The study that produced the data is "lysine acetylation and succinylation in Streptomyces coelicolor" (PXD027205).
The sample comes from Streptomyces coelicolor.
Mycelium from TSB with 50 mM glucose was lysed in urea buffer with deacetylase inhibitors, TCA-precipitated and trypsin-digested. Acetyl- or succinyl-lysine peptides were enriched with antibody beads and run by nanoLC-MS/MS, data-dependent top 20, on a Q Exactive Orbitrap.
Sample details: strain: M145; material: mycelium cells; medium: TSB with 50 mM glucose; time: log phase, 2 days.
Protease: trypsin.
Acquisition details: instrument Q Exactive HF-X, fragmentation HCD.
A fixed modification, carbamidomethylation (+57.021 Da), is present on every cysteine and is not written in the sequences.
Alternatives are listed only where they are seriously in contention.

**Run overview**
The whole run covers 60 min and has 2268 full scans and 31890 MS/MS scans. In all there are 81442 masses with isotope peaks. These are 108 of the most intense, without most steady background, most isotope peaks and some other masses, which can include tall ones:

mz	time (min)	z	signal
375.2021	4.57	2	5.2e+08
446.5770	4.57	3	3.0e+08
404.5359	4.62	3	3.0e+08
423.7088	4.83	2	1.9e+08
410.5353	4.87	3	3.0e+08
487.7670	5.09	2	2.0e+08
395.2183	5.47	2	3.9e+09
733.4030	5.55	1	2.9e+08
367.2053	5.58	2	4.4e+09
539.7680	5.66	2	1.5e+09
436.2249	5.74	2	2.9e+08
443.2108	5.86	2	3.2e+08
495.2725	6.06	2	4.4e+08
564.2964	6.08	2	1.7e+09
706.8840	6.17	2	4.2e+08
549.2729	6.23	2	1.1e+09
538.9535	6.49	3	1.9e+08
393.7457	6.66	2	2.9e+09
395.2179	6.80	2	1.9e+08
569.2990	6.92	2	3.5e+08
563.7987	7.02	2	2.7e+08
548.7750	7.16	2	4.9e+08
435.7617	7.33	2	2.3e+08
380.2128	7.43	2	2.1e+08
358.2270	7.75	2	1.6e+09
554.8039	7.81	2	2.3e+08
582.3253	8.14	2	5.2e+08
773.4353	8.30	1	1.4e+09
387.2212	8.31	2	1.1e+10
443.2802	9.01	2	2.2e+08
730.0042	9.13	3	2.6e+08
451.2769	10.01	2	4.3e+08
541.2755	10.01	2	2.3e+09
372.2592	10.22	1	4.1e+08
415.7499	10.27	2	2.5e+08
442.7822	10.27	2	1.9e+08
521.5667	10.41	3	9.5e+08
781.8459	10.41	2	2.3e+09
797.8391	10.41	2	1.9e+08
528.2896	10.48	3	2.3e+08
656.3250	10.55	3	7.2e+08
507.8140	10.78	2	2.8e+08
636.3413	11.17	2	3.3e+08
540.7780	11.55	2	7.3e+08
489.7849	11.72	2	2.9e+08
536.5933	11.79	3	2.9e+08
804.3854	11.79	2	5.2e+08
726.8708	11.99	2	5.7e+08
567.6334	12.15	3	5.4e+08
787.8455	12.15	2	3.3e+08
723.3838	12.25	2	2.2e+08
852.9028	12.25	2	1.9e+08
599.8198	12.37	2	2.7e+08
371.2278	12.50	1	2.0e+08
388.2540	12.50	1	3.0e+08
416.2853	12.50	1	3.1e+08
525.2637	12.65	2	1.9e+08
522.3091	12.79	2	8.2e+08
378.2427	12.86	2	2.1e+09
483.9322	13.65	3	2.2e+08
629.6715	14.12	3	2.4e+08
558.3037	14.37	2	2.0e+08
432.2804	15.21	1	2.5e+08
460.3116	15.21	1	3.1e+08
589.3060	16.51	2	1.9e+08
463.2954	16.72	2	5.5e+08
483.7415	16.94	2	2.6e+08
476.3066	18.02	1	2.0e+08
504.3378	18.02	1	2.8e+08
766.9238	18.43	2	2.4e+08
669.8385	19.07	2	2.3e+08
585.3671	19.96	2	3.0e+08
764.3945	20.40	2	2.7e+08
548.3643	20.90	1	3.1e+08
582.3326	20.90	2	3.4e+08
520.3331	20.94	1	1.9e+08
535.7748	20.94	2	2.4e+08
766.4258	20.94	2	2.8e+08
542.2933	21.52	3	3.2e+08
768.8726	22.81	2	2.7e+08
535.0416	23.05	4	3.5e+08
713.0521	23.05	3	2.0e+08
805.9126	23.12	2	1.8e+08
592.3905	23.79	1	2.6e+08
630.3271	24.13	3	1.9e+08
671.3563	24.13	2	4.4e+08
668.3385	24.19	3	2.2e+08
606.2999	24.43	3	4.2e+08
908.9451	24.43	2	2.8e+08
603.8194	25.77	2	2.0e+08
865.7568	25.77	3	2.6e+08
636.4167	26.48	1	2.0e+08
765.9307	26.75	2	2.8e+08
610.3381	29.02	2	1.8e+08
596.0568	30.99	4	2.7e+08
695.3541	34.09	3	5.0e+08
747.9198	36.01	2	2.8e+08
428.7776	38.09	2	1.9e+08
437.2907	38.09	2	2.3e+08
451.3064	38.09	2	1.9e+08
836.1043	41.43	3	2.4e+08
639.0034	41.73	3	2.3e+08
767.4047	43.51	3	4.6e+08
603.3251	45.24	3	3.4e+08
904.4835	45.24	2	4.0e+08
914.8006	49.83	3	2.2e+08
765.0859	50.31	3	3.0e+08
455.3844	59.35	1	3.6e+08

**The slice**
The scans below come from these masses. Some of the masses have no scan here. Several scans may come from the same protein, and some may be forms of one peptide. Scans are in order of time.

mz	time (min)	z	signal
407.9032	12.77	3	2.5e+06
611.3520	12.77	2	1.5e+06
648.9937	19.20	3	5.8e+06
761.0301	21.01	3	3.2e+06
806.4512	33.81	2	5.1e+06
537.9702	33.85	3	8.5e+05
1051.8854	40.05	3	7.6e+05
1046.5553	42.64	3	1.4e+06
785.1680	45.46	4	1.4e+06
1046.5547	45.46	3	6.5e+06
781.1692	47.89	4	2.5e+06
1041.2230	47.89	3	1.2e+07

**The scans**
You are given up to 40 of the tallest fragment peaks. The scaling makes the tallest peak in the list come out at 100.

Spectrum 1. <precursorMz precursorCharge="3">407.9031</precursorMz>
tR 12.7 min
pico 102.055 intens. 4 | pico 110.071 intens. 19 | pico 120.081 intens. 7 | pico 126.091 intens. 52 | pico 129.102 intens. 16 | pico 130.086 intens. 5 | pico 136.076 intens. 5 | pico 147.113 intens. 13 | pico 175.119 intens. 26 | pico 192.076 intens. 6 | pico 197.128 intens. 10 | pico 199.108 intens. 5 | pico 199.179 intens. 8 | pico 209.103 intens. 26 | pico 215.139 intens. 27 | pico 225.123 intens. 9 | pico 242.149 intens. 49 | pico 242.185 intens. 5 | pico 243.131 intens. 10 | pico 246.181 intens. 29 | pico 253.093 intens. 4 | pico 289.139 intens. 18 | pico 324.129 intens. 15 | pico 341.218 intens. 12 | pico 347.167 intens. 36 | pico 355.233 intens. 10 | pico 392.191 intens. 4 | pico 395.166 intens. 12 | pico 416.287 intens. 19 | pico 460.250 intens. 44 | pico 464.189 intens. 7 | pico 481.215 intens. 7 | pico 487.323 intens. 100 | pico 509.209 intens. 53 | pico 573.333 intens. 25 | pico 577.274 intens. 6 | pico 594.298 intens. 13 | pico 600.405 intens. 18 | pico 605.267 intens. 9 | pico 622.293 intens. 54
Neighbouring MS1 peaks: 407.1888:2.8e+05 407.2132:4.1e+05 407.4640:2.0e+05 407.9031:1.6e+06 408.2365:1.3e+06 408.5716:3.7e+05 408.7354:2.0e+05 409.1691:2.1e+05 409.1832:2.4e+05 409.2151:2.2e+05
Leading candidate: AHDANLIAK[+42.0106]VK [almost certain]
Source protein: Isocitrate dehydrogenase [NADP] (idh, Q9KZF3)
Peak labels:
immonium H	110.071
immonium K(ac)-NH3	126.091
y1-H2O	129.102
y1-NH3	130.086
y1	147.113
b2	209.103
AK[+42.0106] internal	242.149
y2	246.181
HD internal	253.093
b3	324.129
NLI internal	341.218
IAK[+42.0106] internal	355.233
b4	395.166
y3	416.287
a5	481.215
y4	487.323
b5	509.209
a6	594.298
y5	600.405
b6-NH3	605.267
b6	622.293

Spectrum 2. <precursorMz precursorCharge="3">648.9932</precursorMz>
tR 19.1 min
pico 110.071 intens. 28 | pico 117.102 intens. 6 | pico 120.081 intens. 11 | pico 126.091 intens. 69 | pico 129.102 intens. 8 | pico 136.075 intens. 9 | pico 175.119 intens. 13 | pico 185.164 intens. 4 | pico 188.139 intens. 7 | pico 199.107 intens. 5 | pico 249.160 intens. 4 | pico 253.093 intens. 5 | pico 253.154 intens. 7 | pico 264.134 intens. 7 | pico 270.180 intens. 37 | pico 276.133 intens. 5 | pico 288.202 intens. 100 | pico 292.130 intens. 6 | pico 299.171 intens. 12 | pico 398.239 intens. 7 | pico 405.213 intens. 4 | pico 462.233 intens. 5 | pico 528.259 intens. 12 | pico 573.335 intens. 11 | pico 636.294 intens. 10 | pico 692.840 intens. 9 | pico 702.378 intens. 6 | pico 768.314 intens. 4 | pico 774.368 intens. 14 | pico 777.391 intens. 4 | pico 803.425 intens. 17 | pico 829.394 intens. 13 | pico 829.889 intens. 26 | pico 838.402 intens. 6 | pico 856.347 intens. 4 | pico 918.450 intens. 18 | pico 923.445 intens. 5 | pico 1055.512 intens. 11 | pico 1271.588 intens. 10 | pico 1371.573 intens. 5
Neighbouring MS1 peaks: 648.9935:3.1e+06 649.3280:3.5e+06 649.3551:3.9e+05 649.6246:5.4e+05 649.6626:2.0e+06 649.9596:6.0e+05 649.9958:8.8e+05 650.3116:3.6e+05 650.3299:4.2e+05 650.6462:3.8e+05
Leading candidate: VK[+42.0106]QYLSEHDTEGLDIR [almost certain]
Source protein: Isocitrate dehydrogenase [NADP] (idh, Q9KZF3)
Peak labels:
immonium H	110.071
immonium K(ac)-NH3	126.091
immonium Y	136.075
y1	175.119
HD internal	253.093
b2-NH3	253.154
QY-CO internal	264.134
b2	270.180
y2	288.202
QY internal	292.130
K[+42.0106]Q internal	299.171
b3	398.239
QYL internal	405.213
K[+42.0106]QY internal	462.233
y9^2	528.259
y5	573.335
y11^2	636.294
y12^2	692.840
y6	702.378
y13^2	774.368
y7	803.425
b14^2	829.394
y14-NH3^2	829.889
y14^2	838.402
y8	918.450
y15^2	923.445
y9	1055.512
y11	1271.588

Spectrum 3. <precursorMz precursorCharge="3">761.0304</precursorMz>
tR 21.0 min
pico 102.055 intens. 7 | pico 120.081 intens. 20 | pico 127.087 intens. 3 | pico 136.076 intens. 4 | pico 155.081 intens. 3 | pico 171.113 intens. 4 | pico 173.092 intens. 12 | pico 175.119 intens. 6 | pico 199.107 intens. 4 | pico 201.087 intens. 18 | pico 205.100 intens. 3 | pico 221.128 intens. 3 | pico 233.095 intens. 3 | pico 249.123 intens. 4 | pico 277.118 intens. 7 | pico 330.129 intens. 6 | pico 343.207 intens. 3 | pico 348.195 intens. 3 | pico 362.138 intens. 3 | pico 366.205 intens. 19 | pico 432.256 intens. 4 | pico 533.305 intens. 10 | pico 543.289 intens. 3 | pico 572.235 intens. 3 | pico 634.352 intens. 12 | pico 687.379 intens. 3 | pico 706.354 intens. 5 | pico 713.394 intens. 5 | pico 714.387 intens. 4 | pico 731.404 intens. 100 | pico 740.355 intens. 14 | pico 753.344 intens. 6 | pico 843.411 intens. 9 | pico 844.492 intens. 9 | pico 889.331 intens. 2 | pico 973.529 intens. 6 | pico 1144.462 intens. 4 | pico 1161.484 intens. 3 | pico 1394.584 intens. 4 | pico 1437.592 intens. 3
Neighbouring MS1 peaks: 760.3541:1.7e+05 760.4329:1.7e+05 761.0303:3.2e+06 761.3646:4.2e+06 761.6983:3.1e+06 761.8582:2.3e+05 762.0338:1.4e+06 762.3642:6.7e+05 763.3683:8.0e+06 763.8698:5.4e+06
Leading candidate: AEEYGSHDK[+43.0058]TFEIPTTGTVR [highly likely]
Source protein: Isocitrate dehydrogenase [NADP] (idh, Q9KZF3)
Peak labels:
immonium E	102.055
immonium F	120.081
immonium Y	136.076
PT-CO internal	171.113
a2	173.092
y1	175.119
PT internal	199.107
b2	201.087
TF-CO internal	221.128
TF internal	249.123
FE internal	277.118
b3	330.129
y7^2	366.205
y4	432.256
y5	533.305
b10-H2O^2	572.235
y6	634.352
y7-H2O	713.394
y7	731.404
y8	844.492
b8	889.331
y9	973.529
b10-NH3	1144.462
b10	1161.484
b12	1437.592

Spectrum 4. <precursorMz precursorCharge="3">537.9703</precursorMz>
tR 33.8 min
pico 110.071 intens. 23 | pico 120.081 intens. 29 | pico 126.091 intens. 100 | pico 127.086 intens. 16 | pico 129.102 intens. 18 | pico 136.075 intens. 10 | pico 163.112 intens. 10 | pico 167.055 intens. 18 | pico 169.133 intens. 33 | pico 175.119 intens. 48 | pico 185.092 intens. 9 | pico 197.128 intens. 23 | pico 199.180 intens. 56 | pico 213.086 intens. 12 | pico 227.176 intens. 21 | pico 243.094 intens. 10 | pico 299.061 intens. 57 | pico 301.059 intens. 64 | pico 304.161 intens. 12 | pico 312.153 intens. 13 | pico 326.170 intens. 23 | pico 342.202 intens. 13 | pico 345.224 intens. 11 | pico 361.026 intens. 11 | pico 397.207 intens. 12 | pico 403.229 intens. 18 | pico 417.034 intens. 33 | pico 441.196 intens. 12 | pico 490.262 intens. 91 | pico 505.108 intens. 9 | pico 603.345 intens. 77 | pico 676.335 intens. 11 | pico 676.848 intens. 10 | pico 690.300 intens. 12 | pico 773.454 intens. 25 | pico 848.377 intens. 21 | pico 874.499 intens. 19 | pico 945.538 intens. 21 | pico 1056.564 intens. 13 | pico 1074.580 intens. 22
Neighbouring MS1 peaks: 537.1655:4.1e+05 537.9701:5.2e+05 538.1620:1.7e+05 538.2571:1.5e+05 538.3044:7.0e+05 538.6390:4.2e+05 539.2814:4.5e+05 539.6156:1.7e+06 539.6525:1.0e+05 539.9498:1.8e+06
Leading candidate: ILDPVEATK[+42.0106]LSVER [almost certain]
Source protein: Isocitrate dehydrogenase [NADP] (idh, Q9KZF3)
Peak labels:
immonium K(ac)-NH3	126.091
PV-CO internal	169.133
y1	175.119
DP-CO internal	185.092
PV internal	197.128
a2	199.180
DP internal	213.086
b2	227.176
y2	304.161
DPV internal	312.153
LDP internal	326.170
b3	342.202
PVEA internal	397.207
y3	403.229
DPVE internal	441.196
y4	490.262
y5	603.345
y6	773.454
y7	874.499
y8	945.538
y9-H2O	1056.564
y9	1074.580

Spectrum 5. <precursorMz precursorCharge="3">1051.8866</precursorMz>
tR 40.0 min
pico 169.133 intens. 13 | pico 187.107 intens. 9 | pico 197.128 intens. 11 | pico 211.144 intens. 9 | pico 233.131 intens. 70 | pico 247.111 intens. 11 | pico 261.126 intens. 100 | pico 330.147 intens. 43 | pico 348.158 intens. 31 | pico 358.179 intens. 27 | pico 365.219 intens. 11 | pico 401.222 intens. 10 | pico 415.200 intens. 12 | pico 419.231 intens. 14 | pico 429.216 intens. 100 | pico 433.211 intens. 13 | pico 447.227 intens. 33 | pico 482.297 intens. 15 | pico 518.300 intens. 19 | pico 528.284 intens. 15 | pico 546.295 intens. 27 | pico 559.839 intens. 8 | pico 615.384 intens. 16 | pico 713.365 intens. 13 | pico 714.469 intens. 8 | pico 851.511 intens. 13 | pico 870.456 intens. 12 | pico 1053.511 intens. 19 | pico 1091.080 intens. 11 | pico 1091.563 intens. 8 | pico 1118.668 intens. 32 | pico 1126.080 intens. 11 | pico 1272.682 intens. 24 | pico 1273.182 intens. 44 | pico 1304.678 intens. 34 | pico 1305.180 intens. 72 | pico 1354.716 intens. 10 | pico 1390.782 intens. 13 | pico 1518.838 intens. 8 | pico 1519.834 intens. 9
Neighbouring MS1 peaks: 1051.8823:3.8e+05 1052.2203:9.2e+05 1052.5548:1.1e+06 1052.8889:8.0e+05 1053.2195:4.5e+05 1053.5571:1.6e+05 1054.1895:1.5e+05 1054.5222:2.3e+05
Leading candidate: M[+15.9949]LSVVPLM[+15.9949]AGGGLFETGAGGSAPK[+42.0106]HVQQLVK [highly likely]
Source protein: Isocitrate dehydrogenase [NADP] (idh, Q9KZF3)
Peak labels:
SV internal	187.107
b2-CH4SO	197.128
PL internal	211.144
a2	233.131
b2	261.126
b3-H2O	330.147
b3	348.158
PLM[+15.9949] internal	358.179
a4	419.231
b4-H2O	429.216
b4	447.227
b5-CH4SO	482.297
a5	518.300
b5-H2O	528.284
b5	546.295
y9^2	559.839
y5	615.384
y7	851.511
y9	1118.668
y26-CH4SO^2	1272.682
y26-CH4SO^2 M+1	1273.182
y26^2	1304.678
y26^2 M+1	1305.180
y13	1390.782
y15	1518.838
y15 M+1	1519.834

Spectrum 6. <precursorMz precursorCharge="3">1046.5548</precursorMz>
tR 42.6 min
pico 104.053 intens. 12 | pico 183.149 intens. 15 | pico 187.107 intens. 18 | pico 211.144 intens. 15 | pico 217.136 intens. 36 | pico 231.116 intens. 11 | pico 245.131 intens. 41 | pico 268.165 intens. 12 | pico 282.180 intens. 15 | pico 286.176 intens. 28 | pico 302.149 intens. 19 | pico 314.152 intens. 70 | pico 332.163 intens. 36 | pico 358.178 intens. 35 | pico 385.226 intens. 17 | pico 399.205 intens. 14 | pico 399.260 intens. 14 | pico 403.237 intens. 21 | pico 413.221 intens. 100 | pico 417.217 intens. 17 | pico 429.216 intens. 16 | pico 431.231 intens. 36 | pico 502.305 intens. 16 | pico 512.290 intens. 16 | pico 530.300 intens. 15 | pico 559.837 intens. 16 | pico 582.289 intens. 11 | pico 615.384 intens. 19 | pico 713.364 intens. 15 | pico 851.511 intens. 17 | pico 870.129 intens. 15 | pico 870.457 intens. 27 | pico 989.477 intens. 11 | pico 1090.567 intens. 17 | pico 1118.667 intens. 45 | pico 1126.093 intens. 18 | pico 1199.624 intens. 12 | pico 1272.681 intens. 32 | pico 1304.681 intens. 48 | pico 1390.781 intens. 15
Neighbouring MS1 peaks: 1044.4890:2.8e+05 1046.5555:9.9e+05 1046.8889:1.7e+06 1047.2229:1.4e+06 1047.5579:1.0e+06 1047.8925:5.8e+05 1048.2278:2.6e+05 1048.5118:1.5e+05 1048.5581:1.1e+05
Compared with scan 5, this peptide measures about 16.00 Da lighter. The peaks in common include scan 5's y5, y7, y9, y9^2, y13 and y26^2. Shifted by that mass: scan 5's b2 to 245.131, b3 to 332.163, b4 to 431.231, b5 to 530.300.
Leading candidate: MLSVVPLM[+15.9949]AGGGLFETGAGGSAPK[+42.0106]HVQQLVK [highly likely]
Source protein: Isocitrate dehydrogenase [NADP] (idh, Q9KZF3)
Peak labels:
immonium M	104.053
PL-CO internal	183.149
SV internal	187.107
PL internal	211.144
a2	217.136
b2	245.131
PK[+42.0106] internal	268.165
SVV internal	286.176
b3-H2O	314.152
b3	332.163
PLM[+15.9949] internal	358.178
LSVV internal	399.260
a4	403.237
b4-H2O	413.221
PLM[+15.9949]A internal	429.216
b4	431.231
a5	502.305
b5-H2O	512.290
b5	530.300
y9^2	559.837
y5	615.384
y7	851.511
y22^2	1090.567
y9	1118.667
y23^2	1126.093
y24^2	1199.624
y26-CH4SO^2	1272.681
y26^2	1304.681
y13	1390.781

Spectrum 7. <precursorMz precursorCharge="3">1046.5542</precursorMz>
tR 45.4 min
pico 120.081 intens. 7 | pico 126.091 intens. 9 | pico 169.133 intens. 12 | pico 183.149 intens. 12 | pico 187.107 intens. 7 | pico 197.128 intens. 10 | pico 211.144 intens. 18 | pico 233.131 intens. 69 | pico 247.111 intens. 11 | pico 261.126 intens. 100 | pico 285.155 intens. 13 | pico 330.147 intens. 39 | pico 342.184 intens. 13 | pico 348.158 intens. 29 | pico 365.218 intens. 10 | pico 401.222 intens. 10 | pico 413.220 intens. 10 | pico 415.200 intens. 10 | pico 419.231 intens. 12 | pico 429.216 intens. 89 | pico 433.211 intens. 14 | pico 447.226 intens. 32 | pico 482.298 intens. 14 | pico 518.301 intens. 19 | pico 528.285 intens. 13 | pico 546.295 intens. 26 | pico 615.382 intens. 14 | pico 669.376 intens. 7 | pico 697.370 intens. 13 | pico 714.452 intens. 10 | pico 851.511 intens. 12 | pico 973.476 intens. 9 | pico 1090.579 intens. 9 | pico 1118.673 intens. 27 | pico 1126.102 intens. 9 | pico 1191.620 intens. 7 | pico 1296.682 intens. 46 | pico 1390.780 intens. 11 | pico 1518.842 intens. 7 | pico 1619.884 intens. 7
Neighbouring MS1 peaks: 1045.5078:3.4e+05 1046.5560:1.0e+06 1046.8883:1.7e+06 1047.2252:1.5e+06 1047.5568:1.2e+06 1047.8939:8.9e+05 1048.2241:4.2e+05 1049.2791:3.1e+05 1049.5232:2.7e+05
Same precursor as scan 6, but 3 min later. A modification may sit on another residue here, which would move the fragments between the two sites. Shared peaks include that scan's y5, y7, y9, y13, y22^2 and y23^2.
Leading candidate: M[+15.9949]LSVVPLMAGGGLFETGAGGSAPK[+42.0106]HVQQLVK [highly likely]
Source protein: Isocitrate dehydrogenase [NADP] (idh, Q9KZF3)
Peak labels:
immonium F	120.081
immonium K(ac)-NH3	126.091
PL-CO internal	183.149
SV internal	187.107
b2-CH4SO	197.128
PL internal	211.144
a2	233.131
b2	261.126
GGGL internal	285.155
b3-H2O	330.147
PLM internal	342.184
b3	348.158
PLMA internal	413.220
a4	419.231
b4-H2O	429.216
b4	447.226
b5-CH4SO	482.298
a5	518.301
b5-H2O	528.285
b5	546.295
y5	615.382
y6	714.452
y7	851.511
y22^2	1090.579
y9	1118.673
y23^2	1126.102
y24^2	1191.620
y26^2	1296.682
y13	1390.780
y15	1518.842
y16	1619.884

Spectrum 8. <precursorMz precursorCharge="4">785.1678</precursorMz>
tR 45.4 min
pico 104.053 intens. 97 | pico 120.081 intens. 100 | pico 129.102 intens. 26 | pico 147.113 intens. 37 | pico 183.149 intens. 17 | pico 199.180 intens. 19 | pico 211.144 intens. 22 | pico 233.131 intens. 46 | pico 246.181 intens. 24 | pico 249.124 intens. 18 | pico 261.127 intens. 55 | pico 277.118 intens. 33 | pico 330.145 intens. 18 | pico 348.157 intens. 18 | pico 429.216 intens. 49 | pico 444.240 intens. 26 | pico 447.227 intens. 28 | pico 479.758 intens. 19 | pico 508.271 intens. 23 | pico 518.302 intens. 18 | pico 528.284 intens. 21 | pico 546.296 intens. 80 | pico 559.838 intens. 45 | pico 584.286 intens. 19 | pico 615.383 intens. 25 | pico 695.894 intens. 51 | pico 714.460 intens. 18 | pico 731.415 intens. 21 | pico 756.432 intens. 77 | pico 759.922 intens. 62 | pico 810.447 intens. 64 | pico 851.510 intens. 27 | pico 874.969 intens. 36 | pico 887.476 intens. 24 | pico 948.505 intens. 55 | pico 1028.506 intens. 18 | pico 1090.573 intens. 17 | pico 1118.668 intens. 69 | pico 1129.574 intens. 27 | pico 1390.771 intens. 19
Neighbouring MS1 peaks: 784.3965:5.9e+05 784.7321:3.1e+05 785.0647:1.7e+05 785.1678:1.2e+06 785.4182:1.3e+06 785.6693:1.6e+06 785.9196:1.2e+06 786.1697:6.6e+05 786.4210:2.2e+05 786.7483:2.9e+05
Same neutral mass as scan 6, in a different charge state, but 3 min later. A modification may sit on another residue here, which would move the fragments between the two sites. Shared peaks include that scan's y5, y7, y9, y9^2, y13 and y22^2.
Leading candidate: M[+15.9949]LSVVPLMAGGGLFETGAGGSAPK[+42.0106]HVQQLVK [almost certain]
Source protein: Isocitrate dehydrogenase [NADP] (idh, Q9KZF3)
Peak labels:
immonium M	104.053
immonium F	120.081
y1-H2O	129.102
y1	147.113
PL-CO internal	183.149
PL internal	211.144
a2	233.131
y2	246.181
FE-CO internal	249.124
b2	261.127
FE internal	277.118
b3-H2O	330.145
b3	348.157
b4-H2O	429.216
b4	447.227
a5	518.302
b5-H2O	528.284
b5	546.296
y9^2	559.838
y5	615.383
y13^2	695.894
y14^2	731.415
b7	756.432
y15^2	759.922
y16^2	810.447
y7	851.510
y17^2	874.969
b8	887.476
y18^2	948.505
y22^2	1090.573
y9	1118.668
b12	1129.574
y13	1390.771

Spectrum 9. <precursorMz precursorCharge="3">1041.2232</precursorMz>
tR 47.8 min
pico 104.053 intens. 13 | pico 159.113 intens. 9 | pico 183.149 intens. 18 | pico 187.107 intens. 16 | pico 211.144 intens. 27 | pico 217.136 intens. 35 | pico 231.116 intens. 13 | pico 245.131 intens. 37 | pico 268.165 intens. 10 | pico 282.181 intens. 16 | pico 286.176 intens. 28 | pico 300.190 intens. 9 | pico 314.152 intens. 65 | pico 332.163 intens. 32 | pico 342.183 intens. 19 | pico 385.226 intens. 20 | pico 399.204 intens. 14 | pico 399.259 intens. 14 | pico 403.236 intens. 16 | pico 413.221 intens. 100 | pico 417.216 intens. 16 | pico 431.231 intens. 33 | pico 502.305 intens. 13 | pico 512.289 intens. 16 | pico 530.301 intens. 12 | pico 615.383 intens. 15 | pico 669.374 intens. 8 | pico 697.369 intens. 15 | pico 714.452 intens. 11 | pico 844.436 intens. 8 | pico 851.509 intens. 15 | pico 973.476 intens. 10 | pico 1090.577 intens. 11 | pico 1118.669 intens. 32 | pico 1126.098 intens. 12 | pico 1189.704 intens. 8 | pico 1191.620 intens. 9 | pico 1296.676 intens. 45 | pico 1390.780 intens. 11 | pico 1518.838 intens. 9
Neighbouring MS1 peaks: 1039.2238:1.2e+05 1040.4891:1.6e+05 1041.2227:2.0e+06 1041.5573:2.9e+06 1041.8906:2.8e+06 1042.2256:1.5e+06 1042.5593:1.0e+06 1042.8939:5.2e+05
Against scan 7, the neutral mass is about 15.99 Da lighter. Recurring here: that scan's y7, y9, y13, y15, y22^2, y23^2, y24^2 and y26^2. Moved by the same mass: scan 7's b2 to 245.131, b3 to 332.163, b4 to 431.231, b5 to 530.301.
Leading candidate: MLSVVPLMAGGGLFETGAGGSAPK[+42.0106]HVQQLVK [highly likely]
Source protein: Isocitrate dehydrogenase [NADP] (idh, Q9KZF3)
Peak labels:
immonium M	104.053
SV-CO internal	159.113
PL-CO internal	183.149
SV internal	187.107
PL internal	211.144
a2	217.136
b2	245.131
PK[+42.0106] internal	268.165
LSV-H2O internal	282.181
SVV internal	286.176
LSV internal	300.190
b3-H2O	314.152
b3	332.163
PLM internal	342.183
LSVV internal	399.259
a4	403.236
b4-H2O	413.221
b4	431.231
a5	502.305
b5-H2O	512.289
b5	530.301
y5	615.383
y6	714.452
y7	851.509
y22^2	1090.577
y9	1118.669
y23^2	1126.098
y10	1189.704
y24^2	1191.620
y26^2	1296.676
y13	1390.780
y15	1518.838

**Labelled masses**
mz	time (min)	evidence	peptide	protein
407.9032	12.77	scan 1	AHDANLIAK[+42.0106]VK	idh
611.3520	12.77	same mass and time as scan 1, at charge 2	AHDANLIAK[+42.0106]VK	idh
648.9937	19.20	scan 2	VK[+42.0106]QYLSEHDTEGLDIR	idh
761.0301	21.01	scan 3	AEEYGSHDK[+43.0058]TFEIPTTGTVR	idh
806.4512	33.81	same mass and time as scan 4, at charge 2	ILDPVEATK[+42.0106]LSVER	idh
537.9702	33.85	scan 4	ILDPVEATK[+42.0106]LSVER	idh
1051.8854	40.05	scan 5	M[+15.9949]LSVVPLM[+15.9949]AGGGLFETGAGGSAPK[+42.0106]HVQQLVK	idh
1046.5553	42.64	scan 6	MLSVVPLM[+15.9949]AGGGLFETGAGGSAPK[+42.0106]HVQQLVK	idh
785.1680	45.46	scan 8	M[+15.9949]LSVVPLMAGGGLFETGAGGSAPK[+42.0106]HVQQLVK	idh
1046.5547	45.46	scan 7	M[+15.9949]LSVVPLMAGGGLFETGAGGSAPK[+42.0106]HVQQLVK	idh
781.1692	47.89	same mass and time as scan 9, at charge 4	MLSVVPLMAGGGLFETGAGGSAPK[+42.0106]HVQQLVK	idh
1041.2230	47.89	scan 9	MLSVVPLMAGGGLFETGAGGSAPK[+42.0106]HVQQLVK	idh

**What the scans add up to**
- Scans 1, 2, 3, 4, 5, 6, 7, 8 and 9: 5 peptides of Isocitrate dehydrogenase [NADP] (idh, Q9KZF3). These scans cover residues 415-434, 491-529 and 563-593 of its 739 residues.